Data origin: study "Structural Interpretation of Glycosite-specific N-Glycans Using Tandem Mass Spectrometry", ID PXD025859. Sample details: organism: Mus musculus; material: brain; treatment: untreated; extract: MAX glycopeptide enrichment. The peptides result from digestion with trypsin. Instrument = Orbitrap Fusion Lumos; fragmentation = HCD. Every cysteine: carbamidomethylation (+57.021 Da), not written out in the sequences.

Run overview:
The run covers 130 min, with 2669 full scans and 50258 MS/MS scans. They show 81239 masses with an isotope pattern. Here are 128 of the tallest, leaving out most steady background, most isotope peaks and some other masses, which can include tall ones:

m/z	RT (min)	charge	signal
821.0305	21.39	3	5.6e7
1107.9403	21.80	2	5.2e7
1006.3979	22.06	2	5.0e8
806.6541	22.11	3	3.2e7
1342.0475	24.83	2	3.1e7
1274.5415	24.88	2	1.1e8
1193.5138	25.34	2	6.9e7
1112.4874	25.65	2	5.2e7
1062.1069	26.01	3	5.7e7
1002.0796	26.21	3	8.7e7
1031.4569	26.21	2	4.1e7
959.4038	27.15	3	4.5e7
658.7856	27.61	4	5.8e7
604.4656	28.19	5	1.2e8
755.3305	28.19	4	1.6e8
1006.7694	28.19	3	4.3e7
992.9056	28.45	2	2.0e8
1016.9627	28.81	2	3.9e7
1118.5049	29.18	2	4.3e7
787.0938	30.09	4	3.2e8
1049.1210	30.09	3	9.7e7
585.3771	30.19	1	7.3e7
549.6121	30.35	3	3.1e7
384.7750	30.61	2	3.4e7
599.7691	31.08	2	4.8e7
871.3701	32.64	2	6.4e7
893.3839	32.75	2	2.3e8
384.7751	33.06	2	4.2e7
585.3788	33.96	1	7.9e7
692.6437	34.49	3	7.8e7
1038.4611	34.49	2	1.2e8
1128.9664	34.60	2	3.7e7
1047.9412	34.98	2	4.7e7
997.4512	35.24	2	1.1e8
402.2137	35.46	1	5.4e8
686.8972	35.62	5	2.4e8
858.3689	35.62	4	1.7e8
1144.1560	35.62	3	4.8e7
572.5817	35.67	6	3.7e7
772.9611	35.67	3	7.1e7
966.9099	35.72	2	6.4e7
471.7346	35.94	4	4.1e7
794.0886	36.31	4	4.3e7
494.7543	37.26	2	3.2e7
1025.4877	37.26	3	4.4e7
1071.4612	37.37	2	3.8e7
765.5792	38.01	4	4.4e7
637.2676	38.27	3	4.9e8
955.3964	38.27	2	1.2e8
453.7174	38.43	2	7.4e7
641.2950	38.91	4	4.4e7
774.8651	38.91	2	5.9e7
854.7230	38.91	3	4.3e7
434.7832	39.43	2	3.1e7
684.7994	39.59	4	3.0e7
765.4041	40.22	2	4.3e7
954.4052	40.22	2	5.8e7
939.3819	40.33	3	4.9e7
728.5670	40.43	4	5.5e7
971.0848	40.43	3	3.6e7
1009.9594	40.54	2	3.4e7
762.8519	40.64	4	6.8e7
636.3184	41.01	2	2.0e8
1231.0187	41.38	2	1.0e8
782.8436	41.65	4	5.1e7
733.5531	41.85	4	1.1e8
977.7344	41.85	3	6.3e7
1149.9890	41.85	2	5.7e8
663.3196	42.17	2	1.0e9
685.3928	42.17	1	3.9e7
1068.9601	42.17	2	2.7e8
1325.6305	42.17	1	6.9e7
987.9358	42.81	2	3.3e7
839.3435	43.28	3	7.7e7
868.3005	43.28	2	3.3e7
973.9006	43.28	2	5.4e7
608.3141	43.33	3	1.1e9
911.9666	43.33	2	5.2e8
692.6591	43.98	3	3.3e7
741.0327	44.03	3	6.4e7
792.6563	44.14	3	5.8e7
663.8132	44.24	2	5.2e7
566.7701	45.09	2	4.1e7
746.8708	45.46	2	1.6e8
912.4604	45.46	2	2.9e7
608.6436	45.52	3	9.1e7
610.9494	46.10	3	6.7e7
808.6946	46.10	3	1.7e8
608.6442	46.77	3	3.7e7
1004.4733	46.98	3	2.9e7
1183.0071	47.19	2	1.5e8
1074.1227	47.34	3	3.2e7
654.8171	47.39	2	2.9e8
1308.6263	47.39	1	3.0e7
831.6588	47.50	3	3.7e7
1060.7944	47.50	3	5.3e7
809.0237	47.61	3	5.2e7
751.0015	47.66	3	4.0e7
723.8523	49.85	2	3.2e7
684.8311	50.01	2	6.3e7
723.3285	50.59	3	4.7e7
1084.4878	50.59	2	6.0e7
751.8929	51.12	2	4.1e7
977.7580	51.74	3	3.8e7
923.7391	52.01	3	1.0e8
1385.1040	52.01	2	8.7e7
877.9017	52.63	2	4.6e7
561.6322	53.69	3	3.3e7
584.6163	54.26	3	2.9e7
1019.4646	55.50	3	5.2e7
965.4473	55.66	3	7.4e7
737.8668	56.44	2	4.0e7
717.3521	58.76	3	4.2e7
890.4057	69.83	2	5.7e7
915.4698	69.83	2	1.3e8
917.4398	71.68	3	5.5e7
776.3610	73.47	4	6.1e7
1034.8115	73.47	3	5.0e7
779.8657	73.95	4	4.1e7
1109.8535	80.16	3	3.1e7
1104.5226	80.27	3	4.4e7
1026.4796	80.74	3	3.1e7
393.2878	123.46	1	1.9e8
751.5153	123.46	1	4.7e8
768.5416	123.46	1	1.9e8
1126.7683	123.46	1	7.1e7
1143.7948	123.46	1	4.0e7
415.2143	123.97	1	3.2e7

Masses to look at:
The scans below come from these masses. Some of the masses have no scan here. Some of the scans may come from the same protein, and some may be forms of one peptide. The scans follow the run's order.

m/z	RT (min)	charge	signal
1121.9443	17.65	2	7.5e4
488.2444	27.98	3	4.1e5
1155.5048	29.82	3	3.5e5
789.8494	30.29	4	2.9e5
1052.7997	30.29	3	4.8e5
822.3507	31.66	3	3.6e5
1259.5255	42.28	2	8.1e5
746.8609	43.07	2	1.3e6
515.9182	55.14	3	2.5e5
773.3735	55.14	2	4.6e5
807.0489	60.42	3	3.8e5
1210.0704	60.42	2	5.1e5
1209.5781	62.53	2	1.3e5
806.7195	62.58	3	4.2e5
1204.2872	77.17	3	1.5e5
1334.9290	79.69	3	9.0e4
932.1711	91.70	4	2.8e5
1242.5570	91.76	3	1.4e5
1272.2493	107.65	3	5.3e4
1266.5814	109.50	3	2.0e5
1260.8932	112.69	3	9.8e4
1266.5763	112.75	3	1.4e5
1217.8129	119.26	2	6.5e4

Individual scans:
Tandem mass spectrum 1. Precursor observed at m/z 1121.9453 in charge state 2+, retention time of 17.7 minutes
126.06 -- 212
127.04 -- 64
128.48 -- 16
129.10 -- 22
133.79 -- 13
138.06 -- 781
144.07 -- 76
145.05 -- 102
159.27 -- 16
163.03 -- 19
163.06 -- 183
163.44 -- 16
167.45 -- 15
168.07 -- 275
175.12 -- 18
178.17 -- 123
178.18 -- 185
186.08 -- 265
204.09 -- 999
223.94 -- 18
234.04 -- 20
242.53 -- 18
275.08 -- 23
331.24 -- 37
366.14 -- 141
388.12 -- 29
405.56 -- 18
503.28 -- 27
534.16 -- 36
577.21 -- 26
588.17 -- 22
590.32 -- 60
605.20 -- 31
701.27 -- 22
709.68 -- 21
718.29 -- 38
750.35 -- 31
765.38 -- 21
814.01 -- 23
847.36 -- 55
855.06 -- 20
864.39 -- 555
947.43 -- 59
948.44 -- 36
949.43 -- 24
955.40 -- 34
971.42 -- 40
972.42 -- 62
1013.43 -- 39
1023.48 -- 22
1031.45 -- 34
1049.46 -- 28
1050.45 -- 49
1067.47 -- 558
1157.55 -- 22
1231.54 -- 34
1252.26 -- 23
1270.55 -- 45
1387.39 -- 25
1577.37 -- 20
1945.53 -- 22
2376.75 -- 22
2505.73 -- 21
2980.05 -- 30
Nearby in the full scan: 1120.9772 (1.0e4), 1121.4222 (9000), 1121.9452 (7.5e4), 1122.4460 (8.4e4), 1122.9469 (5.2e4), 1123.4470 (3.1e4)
Top hit: NCSGDALK carrying about 1378 Da of N-glycan of unsettled composition, 0.90
Annotated peaks:
oxonium HexNAc 204.09
oxonium HexNAc fragment 138.06
Y1 1067.47
Y0 864.39
oxonium HexNAc-2H2O 168.07
oxonium HexNAc-H2O 186.08
oxonium HexHexNAc 366.14
oxonium HexNAc fragment 144.07
y6 590.32
Y2 1270.55
b7 718.29
y3 331.24
b5 534.16
b6 605.20
y7 750.35
y5 503.28
b2 275.08
y1-H2O 129.10
b7-NH3 701.27
b6-NH3 588.17

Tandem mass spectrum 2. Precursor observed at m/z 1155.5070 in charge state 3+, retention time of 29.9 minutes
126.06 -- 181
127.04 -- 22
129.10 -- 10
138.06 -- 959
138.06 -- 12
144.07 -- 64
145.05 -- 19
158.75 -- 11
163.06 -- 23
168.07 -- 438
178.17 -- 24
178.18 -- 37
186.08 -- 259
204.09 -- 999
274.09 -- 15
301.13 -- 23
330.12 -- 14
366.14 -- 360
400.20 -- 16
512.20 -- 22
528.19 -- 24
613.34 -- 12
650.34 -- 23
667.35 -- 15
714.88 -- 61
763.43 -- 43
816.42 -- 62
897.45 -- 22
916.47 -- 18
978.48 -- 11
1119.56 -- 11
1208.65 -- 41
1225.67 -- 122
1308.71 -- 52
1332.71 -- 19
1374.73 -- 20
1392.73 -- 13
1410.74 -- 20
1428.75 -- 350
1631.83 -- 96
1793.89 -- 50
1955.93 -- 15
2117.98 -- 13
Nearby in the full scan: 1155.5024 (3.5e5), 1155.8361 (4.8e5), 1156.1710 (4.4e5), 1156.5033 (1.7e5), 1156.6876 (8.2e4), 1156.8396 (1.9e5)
Top hit: YHVLHINTTK carrying about 2239 Da of N-glycan of unsettled composition, 0.90
Annotated peaks:
oxonium HexNAc 204.09
oxonium HexNAc fragment 138.06
oxonium HexNAc-2H2O 168.07
oxonium HexHexNAc 366.14
Y1 1428.75
oxonium HexNAc-H2O 186.08
Y0 1225.67
Y2 1631.83
oxonium HexNAc fragment 144.07
Y2^2 816.42
Y1^2 714.88
Y3 1793.89
b6 763.43
oxonium Hex2HexNAc 528.19
b2 301.13
b5 650.34
Y3^2 897.45
oxonium HexHexNAcFuc 512.20
b3 400.20
Y4 1955.93
Y5 2117.98
Y0^2 613.34
Y4^2 978.48
y1-H2O 129.10

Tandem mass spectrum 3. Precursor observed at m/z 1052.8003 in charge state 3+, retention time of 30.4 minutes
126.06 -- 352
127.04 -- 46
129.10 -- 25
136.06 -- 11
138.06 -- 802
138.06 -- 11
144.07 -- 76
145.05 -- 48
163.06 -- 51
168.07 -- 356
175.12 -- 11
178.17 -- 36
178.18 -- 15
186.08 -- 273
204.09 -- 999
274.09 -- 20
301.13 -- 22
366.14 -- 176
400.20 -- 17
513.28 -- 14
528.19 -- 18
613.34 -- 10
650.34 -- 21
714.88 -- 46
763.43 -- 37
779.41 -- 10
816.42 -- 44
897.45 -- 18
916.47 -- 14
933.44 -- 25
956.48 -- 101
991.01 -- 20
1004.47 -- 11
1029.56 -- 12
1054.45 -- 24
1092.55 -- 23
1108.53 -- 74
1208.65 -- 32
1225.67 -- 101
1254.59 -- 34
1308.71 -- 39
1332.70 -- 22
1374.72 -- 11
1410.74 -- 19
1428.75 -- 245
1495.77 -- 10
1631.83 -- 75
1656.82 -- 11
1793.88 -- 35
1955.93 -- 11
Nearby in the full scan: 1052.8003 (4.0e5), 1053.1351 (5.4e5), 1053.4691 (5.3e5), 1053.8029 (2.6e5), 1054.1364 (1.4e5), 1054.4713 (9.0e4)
Top hit: YHVLHINTTK carrying about 1931 Da of N-glycan of unsettled composition, 0.90
Annotated peaks:
oxonium HexNAc 204.09
oxonium HexNAc fragment 138.06
oxonium HexNAc-2H2O 168.07
oxonium HexNAc-H2O 186.08
Y1 1428.75
oxonium HexHexNAc 366.14
Y0 1225.67
oxonium HexNAc fragment 144.07
Y2 1631.83
Y1^2 714.88
Y2^2 816.42
b6 763.43
Y3 1793.88
y1-H2O 129.10
b2 301.13
b5 650.34
oxonium Hex2HexNAc 528.19
Y3^2 897.45
b3 400.20
b4 513.28
Y4 1955.93
Y0^2 613.34

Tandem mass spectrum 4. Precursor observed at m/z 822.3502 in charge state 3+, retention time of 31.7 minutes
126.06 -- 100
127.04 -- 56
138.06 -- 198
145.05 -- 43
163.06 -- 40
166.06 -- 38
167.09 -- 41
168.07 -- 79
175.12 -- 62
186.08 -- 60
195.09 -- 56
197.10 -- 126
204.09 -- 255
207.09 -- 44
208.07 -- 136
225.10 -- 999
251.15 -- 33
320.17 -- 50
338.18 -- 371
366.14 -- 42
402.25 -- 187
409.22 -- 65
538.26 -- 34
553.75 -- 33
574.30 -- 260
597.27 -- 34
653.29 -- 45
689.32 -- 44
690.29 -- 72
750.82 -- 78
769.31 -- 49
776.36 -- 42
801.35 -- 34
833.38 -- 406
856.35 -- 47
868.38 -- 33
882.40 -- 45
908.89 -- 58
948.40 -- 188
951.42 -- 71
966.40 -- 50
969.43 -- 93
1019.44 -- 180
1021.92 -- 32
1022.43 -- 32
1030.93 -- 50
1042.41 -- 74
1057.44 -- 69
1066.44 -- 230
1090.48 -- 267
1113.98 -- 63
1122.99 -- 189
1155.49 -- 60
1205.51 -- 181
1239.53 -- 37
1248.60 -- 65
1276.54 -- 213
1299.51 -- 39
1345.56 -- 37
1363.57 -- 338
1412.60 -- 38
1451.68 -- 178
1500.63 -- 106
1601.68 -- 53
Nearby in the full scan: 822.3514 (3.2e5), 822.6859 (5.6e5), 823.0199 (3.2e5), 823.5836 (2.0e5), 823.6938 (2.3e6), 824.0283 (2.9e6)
Top hit: unknown

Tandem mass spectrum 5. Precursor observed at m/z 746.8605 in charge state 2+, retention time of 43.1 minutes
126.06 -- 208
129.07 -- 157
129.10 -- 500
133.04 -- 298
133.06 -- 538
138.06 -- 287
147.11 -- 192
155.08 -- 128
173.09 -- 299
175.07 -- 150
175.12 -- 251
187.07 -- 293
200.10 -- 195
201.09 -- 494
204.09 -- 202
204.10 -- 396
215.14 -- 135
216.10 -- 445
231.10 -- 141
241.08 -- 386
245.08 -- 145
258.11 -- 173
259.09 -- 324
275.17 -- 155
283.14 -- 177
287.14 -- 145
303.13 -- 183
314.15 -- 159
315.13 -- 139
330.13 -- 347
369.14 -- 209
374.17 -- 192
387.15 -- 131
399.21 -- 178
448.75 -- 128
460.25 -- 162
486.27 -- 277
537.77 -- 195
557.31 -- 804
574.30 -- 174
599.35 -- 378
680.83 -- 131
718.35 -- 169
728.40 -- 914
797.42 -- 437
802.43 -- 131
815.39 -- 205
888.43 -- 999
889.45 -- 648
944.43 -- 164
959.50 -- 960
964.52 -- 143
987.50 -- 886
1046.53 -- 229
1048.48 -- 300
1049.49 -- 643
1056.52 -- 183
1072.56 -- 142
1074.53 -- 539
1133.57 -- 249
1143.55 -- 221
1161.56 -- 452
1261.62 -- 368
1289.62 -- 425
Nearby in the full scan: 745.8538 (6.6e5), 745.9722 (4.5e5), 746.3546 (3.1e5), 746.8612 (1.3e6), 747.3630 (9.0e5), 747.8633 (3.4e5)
Top hit: RVTELECVSSQAN, 0.99
Annotated peaks:
b7 888.43
a8 959.50
b6 728.40
b8 987.50
b9 1074.53
y1 133.06
b10 1161.56
b11 1289.62
y2 204.10
b5 599.35
a11 1261.62
Imm-C(cam) 133.04
y2-NH3 187.07
b4 486.27
a10 1133.57
a9 1046.53
b10-H2O 1143.55
b9^2 537.77
int. SSQA 374.17
b9-H2O 1056.52
int. SSQ 303.13
y3-H2O 314.15
int. SQA 287.14
y3-NH3 315.13
b12^2 680.83

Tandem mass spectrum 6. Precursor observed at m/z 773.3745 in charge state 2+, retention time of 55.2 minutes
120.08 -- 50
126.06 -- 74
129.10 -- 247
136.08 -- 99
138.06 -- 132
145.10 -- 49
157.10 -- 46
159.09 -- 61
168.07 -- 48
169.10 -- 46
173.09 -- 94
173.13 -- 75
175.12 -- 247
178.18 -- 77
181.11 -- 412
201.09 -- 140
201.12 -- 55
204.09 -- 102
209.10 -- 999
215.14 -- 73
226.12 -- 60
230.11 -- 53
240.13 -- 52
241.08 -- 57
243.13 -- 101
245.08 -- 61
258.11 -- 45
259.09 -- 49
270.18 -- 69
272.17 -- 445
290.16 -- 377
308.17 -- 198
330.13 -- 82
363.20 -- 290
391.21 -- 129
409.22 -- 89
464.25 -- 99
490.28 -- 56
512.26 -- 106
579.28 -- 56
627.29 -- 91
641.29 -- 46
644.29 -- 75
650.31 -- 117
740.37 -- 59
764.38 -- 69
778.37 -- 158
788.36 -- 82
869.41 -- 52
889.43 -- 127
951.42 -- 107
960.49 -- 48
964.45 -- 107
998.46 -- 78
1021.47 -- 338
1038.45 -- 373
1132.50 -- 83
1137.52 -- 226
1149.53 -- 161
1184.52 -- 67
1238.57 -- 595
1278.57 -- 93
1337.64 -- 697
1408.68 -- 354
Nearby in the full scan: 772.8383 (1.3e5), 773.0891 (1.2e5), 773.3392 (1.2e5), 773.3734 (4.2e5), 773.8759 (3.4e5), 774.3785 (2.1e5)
Top hit: HAVTVSYFYDSTR, 0.99
Annotated peaks:
b2 209.10
y11 1337.64
y10 1238.57
a2 181.11
b3-H2O 290.16
y8 1038.45
y12 1408.68
y3 363.20
y1 175.12
y9 1137.52
b3 308.17
b4-H2O 391.21
y7 951.42
Imm-Y 136.08
b4 409.22
y6 788.36
int. VT-CO 173.13
b7-H2O 740.37
b5-H2O 490.28
int. VT 201.12
Imm-F 120.08
y5 641.29

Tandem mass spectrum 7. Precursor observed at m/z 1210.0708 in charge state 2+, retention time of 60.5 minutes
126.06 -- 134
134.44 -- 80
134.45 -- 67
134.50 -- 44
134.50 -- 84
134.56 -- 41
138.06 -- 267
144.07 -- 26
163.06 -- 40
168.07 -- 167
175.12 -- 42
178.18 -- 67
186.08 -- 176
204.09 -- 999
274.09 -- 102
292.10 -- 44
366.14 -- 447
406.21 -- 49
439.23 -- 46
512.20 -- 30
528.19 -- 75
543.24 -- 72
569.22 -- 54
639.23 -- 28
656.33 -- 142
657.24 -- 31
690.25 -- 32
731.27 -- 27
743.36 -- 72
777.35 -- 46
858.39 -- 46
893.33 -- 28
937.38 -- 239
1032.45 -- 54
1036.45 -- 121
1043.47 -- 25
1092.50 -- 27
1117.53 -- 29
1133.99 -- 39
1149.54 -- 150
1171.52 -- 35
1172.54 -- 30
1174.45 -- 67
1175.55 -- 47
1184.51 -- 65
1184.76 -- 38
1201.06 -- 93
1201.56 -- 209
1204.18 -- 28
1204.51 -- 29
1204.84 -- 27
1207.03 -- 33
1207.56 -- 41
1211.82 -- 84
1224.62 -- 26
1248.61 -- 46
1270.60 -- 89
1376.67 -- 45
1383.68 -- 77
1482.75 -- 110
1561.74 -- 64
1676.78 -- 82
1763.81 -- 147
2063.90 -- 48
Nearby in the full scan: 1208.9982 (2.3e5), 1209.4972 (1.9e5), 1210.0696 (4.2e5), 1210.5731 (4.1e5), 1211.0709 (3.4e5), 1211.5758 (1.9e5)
Top hit: GEQDLISN(deam)GQQVLVCNQEGSSR, 0.99
Annotated peaks:
y8 937.38
precursor-NH3^2 1201.56
y10 1149.54
y16 1763.81
b6 656.33
y9 1036.45
b14 1482.75
precursor-H2O^2 1201.06
b12 1270.60
y15 1676.78
b13 1383.68
b5 543.24
b7 743.36
y14 1561.74
y4 406.21
y11 1248.61
b8 858.39
y7 777.35
y12 1376.67
y1 175.12
b11 1171.52
y21-H2O^2 1172.54
b10 1043.47

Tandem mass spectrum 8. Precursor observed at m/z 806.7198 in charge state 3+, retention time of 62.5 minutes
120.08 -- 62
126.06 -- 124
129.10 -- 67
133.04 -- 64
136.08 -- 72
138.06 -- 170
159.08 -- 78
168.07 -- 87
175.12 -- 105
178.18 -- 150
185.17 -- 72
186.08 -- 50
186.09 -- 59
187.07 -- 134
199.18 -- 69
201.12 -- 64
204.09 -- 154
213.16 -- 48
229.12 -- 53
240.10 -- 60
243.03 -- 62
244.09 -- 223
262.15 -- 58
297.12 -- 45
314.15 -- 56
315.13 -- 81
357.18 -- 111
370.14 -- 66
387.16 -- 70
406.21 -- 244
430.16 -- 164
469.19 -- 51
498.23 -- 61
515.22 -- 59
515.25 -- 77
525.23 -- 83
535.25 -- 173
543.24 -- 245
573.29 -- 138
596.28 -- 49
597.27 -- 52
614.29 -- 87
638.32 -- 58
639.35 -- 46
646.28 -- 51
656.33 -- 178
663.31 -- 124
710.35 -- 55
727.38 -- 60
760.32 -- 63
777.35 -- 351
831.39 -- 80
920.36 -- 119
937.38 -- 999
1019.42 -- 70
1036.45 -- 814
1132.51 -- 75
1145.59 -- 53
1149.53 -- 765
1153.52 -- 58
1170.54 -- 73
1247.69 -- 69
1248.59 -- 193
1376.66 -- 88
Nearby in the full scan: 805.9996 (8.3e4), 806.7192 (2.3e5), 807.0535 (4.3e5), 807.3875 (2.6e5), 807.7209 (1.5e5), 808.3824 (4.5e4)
Compared with scan 7, the neutral mass is about 0.99 Da lighter. The peaks in common include scan 7's b6, y1, y4, y7, y8, y9, y10 and y12. Shifted by that mass: that scan's b11 to 1170.54.
Top hit: GEQDLISNGQQVLVCNQEGSSR, 0.99
Annotated peaks:
y8 937.38
y9 1036.45
y10 1149.53
y7 777.35
b5 543.24
y4 406.21
int. QD 244.09
b6 656.33
y5 535.25
b4 430.16
b2 187.07
y6 663.31
y8-NH3 920.36
int. QDL 357.18
y1 175.12
y12 1376.66
b5-H2O 525.23
b3 315.13
a2 159.08
a5 515.25
y10-NH3 1132.51
b11 1170.54
int. VL-CO 185.17
int. SNGQ 387.16
y9-NH3 1019.42
Imm-C(cam) 133.04
int. IS 201.12
y7-NH3 760.32
int. GQ 186.09
b11-NH3 1153.52
b6-H2O 638.32
y2 262.15
int. GQQ 314.15
int. DL 229.12
y8^2 469.19
y6-NH3 646.28
int. VL 213.16
b3-H2O 297.12

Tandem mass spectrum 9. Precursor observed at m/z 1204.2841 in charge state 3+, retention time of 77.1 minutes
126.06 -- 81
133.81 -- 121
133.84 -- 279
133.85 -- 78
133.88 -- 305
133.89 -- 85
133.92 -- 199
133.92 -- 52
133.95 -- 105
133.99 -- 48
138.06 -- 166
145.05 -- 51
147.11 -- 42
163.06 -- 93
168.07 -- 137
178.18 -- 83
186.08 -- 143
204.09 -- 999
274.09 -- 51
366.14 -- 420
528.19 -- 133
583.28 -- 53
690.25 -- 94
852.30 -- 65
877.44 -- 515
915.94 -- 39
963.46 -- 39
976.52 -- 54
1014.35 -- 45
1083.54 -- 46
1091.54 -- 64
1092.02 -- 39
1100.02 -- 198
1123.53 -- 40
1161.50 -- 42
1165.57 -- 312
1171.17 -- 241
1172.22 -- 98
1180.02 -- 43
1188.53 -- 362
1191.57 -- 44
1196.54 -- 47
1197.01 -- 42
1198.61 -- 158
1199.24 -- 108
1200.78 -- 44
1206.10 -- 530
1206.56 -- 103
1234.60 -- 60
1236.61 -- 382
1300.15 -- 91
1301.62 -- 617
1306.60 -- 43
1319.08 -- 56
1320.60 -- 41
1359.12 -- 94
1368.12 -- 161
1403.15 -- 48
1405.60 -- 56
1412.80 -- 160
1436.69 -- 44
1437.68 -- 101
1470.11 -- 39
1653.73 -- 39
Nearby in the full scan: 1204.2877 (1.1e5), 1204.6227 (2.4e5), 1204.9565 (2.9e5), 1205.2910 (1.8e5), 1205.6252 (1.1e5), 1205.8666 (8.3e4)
Top hit: LGVHALSCHGWVLGEHGDSSVPVWSGVNVAGVSLK, 0.60
Annotated peaks:
b16^2 877.44
b21^2 1100.02
y14 1412.80
precursor-NH3^3 1198.61
y1 147.11
b18^2 963.46

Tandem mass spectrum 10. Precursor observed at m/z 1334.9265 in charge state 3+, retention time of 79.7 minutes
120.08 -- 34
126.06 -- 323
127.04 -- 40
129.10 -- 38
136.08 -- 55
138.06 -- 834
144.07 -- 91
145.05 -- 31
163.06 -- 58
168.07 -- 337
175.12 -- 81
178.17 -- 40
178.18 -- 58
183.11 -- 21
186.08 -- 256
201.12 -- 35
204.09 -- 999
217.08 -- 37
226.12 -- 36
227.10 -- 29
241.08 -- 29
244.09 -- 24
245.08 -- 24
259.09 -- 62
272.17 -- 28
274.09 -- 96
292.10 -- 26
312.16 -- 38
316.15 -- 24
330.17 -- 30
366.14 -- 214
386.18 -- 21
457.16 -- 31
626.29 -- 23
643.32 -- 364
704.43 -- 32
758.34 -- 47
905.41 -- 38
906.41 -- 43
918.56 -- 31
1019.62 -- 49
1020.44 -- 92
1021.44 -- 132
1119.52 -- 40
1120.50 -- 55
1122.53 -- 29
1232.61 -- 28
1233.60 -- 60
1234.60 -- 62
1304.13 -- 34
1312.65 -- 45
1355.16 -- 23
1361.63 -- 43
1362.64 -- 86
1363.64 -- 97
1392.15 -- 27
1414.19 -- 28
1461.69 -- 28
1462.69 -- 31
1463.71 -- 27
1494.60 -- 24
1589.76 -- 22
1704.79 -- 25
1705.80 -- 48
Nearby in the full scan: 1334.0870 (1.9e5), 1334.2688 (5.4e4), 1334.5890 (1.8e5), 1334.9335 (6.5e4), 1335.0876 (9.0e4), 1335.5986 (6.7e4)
Top hit: TFHETLNCCGSNALTTLTTTILR with an N-glycan of about 1378 Da, composition not settled, 0.90
Annotated peaks:
oxonium HexNAc 204.09
oxonium HexNAc fragment 138.06
oxonium HexNAc-2H2O 168.07
oxonium HexNAc-H2O 186.08
oxonium HexHexNAc 366.14
oxonium HexNAc fragment 144.07
y1 175.12
y9 1019.62
Y0^2 1312.65
Imm-F 120.08
y6 704.43
y8 918.56
Y1^2 1414.19
b3 386.18

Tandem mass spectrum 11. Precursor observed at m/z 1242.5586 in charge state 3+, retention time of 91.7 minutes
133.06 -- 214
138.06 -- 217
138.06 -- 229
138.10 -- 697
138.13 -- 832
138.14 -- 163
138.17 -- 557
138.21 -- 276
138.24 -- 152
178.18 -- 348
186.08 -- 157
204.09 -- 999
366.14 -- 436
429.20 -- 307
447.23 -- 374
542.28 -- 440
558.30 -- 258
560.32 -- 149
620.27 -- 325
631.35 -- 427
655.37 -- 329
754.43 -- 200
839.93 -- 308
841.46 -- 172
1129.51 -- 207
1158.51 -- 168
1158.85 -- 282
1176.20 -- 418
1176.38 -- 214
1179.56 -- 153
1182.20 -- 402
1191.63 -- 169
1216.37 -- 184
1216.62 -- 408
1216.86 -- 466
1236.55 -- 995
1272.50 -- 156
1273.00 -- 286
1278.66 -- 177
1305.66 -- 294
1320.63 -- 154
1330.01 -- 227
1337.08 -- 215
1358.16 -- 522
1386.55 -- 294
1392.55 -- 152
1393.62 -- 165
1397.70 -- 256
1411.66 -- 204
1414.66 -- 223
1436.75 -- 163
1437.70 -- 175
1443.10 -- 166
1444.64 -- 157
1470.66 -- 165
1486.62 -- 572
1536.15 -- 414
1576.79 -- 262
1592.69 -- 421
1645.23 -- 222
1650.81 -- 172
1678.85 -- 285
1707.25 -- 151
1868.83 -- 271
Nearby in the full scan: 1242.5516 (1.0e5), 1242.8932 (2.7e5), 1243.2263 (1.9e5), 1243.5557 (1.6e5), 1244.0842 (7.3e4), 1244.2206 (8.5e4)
Top hit: EALDIIVSLLDEHGQGGNYYEDAHSCHSFQSAY, 0.90
Annotated peaks:
precursor-H2O^3 1236.55
y26^2 1486.62
b5 542.28
y28^2 1592.69
y27^2 1536.15
b6 655.37
b4 429.20
y24^2 1386.55
y22^2 iso1 1273.00
y23^2 1330.01
b7 754.43
b8 841.46
y25^2 1443.10
y22^2 1272.50
b24^2 1320.63

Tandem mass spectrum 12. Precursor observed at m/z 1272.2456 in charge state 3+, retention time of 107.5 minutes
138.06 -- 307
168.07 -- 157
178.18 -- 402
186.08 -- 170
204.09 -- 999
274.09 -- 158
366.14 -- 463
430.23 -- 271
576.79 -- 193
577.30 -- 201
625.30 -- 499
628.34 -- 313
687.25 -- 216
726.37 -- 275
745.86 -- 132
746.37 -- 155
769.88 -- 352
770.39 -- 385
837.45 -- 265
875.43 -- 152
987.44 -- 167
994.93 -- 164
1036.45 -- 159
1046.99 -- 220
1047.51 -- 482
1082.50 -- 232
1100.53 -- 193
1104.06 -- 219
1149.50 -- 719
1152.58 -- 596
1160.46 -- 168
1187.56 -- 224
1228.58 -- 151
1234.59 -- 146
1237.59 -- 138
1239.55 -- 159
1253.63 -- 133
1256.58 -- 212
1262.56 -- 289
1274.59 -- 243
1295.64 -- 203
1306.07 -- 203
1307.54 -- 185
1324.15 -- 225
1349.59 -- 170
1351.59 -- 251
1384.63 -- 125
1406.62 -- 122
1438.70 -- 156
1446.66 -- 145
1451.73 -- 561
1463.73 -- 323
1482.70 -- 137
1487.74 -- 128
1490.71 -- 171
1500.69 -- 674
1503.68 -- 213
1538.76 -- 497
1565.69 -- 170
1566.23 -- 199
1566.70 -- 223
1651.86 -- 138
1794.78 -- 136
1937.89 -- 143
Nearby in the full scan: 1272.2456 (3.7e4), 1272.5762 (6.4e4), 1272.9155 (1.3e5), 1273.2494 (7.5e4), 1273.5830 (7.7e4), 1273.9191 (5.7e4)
Top hit: QGLEAMDEILSSP(ox)EPPDPAEVGDLFYDCVDTEMK picked at isotope +1, 0.25 or QGLEAM(ox)DEILSSPEPPDPAEVGDLFYDCVDTEMK picked at isotope +1, 0.20 or QGLEAMDEILSSPEP(ox)PDPAEVGDLFYDCVDTEMK picked at isotope +1, 0.05 or QGLEAMDEILSSPEPP(ox)DPAEVGDLFYDCVDTEMK picked at isotope +1, 0.05
Same sequence; the site is what is uncertain.
Annotated peaks (first sequence):
y20^2 1149.50
b12 1274.59
b11 1187.56
b12-H2O 1256.58
b10 1100.53
y10 1307.54
y9 1160.46
b9 987.44
y17^2 994.93

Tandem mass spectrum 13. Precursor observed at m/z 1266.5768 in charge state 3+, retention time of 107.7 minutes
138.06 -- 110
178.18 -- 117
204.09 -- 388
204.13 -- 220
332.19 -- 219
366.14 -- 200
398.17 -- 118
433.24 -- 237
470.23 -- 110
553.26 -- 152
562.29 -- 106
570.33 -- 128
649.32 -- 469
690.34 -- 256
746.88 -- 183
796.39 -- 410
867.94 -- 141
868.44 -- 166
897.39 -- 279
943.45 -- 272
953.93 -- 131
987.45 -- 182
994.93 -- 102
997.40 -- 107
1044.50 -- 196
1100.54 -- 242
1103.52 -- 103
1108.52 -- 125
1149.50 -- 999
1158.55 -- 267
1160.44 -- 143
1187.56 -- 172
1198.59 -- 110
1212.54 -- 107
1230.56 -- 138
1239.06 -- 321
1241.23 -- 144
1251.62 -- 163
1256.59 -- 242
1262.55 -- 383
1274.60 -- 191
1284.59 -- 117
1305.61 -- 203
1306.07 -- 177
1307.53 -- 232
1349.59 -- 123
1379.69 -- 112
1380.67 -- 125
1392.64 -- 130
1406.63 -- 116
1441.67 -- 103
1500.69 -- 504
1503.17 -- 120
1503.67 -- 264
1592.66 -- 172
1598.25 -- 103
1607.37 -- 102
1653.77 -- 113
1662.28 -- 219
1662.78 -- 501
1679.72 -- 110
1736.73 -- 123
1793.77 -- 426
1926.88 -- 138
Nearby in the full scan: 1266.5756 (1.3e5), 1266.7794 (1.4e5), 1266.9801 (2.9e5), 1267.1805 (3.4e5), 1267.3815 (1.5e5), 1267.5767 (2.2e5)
Top hit: QGLEAMDEILSSPEPPDPAEVGDLFYDCVDTEMK, 0.90
Annotated peaks:
y20^2 1149.50
b14 1500.69
y22^2 1262.55
b12-H2O 1256.59
b10 1100.54
y10 1307.53
b12 1274.60
b9 987.45
y23^2 1306.07
b11 1187.56
y13 1592.66
y24^2 1349.59
y8 997.40
y17^2 994.93

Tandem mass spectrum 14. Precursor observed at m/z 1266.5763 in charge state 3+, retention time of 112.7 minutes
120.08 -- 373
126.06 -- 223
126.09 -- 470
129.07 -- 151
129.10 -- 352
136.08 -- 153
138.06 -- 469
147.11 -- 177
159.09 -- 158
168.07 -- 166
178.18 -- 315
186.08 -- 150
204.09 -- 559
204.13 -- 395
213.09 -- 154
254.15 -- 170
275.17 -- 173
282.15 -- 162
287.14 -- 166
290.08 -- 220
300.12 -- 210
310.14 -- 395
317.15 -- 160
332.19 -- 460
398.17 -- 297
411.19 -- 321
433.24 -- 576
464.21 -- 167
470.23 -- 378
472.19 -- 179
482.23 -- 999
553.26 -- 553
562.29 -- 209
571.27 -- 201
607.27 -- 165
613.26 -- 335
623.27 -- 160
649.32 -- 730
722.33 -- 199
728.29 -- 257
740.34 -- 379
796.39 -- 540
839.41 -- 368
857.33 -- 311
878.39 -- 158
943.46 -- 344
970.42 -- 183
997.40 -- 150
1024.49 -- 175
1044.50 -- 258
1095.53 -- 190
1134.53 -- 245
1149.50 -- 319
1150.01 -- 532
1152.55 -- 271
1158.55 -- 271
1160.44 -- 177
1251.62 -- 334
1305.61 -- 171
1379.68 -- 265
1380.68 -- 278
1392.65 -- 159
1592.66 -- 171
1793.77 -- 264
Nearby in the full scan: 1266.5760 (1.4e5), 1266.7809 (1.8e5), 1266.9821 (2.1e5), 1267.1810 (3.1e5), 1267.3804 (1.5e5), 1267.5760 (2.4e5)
The same precursor as scan 13, but 5 min later. Shared peaks include scan 13's y8, y13 and y20^2.
Top hit: QGLEAMDEILSSPEPPDPAEVGDLFYDCVDTEMK, 0.60
Annotated peaks:
b5-NH3 482.23
y20^2 iso1 1150.01
int. PPD 310.14
Imm-F 120.08
y1-H2O 129.10
b6-NH3 613.26
b4-NH3 411.19
y20^2 1149.50
b8-NH3 857.33
b7-NH3 728.29
b9-NH3 970.42
y1 147.11
y13 1592.66
int. PPDPAE 607.27
b3-NH3 282.15
y5 623.27
Imm-Y 136.08
y8 997.40

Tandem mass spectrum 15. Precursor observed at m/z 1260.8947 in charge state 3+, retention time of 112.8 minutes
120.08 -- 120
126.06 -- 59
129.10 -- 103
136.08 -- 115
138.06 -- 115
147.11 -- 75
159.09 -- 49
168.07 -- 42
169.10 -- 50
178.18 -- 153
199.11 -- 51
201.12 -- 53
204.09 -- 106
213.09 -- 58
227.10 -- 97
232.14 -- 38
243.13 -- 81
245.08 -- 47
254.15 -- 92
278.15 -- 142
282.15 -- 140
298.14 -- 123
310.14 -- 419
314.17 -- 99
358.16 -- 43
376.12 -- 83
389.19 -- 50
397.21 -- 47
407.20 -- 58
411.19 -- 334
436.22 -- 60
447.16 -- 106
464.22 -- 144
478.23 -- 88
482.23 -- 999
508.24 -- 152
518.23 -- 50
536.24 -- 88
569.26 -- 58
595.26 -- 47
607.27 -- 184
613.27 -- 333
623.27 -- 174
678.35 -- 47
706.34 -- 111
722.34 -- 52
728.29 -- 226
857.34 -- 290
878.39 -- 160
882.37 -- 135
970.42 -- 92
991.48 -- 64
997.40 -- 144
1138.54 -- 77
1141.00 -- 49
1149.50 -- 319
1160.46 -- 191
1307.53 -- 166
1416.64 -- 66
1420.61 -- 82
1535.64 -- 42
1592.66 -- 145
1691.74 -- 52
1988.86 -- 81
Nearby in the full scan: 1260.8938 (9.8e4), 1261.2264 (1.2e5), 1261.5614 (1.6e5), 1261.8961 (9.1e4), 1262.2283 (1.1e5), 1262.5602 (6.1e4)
Relative to scan 13, this peptide measures about 17.05 Da lighter. The peaks in common include that scan's y8, y10, y13 and y20^2. Shifted by that mass: scan 13's b9 to 970.42.
Top hit: (pyro)-QGLEAMDEILSSPEPPDPAEVGDLFYDCVDTEMK, 0.99
Annotated peaks:
b5 482.23
int. PPD 310.14
b4 411.19
b6 613.27
y20^2 1149.50
b8 857.34
b7 728.29
y9 1160.46
int. PPDPAE 607.27
y5 623.27
y10 1307.53
y4 508.24
y13 1592.66
y8 997.40
b5-H2O 464.22
y2 278.15
b3 282.15
y7 882.37
int. PAE 298.14
Imm-F 120.08
Imm-Y 136.08
int. EAMD 447.16
y1-H2O 129.10
int. LEA 314.17
int. PE 227.10
b9 970.42
a3 254.15
int. PPDPA 478.23
int. PEPPD 536.24
int. MDE 376.12
y11 1420.61
int. LE 243.13
y17 1988.86
y1 147.11
y3 407.20
int. PAEVGD 569.26
int. PD 213.09
int. LS 201.12
y6 722.34
y14 1691.74
int. PE-CO 199.11
y3-H2O 389.19
int. PA 169.10
int. DE 245.08
b6-H2O 595.26
int. PAEV 397.21
int. DEI 358.16
y12 1535.64

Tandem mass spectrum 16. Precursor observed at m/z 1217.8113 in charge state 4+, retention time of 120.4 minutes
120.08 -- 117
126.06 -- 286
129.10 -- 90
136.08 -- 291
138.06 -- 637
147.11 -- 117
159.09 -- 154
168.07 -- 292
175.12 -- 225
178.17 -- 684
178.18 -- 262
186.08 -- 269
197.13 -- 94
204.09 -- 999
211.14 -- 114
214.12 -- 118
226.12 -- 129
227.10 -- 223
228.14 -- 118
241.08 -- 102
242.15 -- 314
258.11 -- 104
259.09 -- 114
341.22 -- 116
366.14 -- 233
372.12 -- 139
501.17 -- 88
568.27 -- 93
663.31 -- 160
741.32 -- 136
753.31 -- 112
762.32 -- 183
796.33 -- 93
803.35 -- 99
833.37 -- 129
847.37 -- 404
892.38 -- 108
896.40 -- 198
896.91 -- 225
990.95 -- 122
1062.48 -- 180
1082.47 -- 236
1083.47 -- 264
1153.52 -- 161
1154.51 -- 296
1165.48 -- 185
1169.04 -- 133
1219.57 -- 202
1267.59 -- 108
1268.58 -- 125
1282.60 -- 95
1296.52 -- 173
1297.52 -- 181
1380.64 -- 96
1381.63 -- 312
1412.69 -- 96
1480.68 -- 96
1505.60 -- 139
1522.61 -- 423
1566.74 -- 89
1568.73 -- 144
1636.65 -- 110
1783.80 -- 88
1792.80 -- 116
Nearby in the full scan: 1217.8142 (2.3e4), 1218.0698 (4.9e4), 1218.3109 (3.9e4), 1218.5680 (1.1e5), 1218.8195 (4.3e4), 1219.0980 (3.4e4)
Top hit: no peptide assigned

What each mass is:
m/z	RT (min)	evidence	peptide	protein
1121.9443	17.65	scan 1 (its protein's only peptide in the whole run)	NCSGDALK with an N-glycan of about 1378 Da, composition not settled	Pgap3 (rests on one peptide)
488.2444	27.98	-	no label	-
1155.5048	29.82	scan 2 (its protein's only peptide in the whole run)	YHVLHINTTK carrying about 2239 Da of N-glycan of unsettled composition	Hs2st1 (rests on one peptide)
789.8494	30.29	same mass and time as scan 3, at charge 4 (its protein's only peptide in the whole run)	YHVLHINTTK carrying about 1931 Da of N-glycan of unsettled composition	Hs2st1 (rests on one peptide)
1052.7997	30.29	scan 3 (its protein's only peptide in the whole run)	YHVLHINTTK plus an N-glycan near 1931 Da; its composition is open	Hs2st1 (rests on one peptide)
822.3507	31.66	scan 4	no label	-
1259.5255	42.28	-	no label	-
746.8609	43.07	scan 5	RVTELECVSSQAN	Homer1
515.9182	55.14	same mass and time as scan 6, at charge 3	HAVTVSYFYDSTR	Homer1
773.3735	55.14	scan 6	HAVTVSYFYDSTR	Homer1
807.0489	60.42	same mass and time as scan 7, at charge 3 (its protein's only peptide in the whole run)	GEQDLISN(deam)GQQVLVCNQEGSSR	Naxd (rests on one peptide)
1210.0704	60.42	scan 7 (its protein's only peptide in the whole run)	GEQDLISN(deam)GQQVLVCNQEGSSR	Naxd (rests on one peptide)
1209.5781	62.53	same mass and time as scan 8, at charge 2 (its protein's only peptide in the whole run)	GEQDLISNGQQVLVCNQEGSSR	Naxd (rests on one peptide)
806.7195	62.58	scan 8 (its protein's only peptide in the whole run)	GEQDLISNGQQVLVCNQEGSSR	Naxd (rests on one peptide)
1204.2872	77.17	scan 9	LGVHALSCHGWVLGEHGDSSVPVWSGVNVAGVSLK (uncertain)	Ldha, if the peptide is right
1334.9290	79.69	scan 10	TFHETLNCCGSNALTTLTTTILR with an N-glycan of about 1378 Da, composition not settled	Cd81
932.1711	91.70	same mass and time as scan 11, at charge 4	EALDIIVSLLDEHGQGGNYYEDAHSCHSFQSAY	Scrn1
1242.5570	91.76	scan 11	EALDIIVSLLDEHGQGGNYYEDAHSCHSFQSAY	Scrn1
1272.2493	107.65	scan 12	QGLEAMDEILSSP(ox)EPPDPAEVGDLFYDCVDTEMK picked at isotope +1 (only a guess)	Scrn1, if the peptide is right
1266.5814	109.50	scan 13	QGLEAMDEILSSPEPPDPAEVGDLFYDCVDTEMK	Scrn1
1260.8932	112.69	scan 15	(pyro)-QGLEAMDEILSSPEPPDPAEVGDLFYDCVDTEMK	Scrn1
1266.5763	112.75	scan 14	QGLEAMDEILSSPEPPDPAEVGDLFYDCVDTEMK (uncertain)	Scrn1, if the peptide is right
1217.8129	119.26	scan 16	no label	-

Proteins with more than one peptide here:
- Scans 5 and 6: 2 peptides of Homer protein homolog 1 (Homer1, Q9Z2Y3). These scans cover residues 30-42 and 240-252 of its 366 residues.
- Scans 11, 13 and 15: 2 peptides of Secernin-1 (Scrn1, Q9CZC8). These scans cover residues 125-157 and 378-411 of its 414 residues. Scans 12 and 14 may belong here too.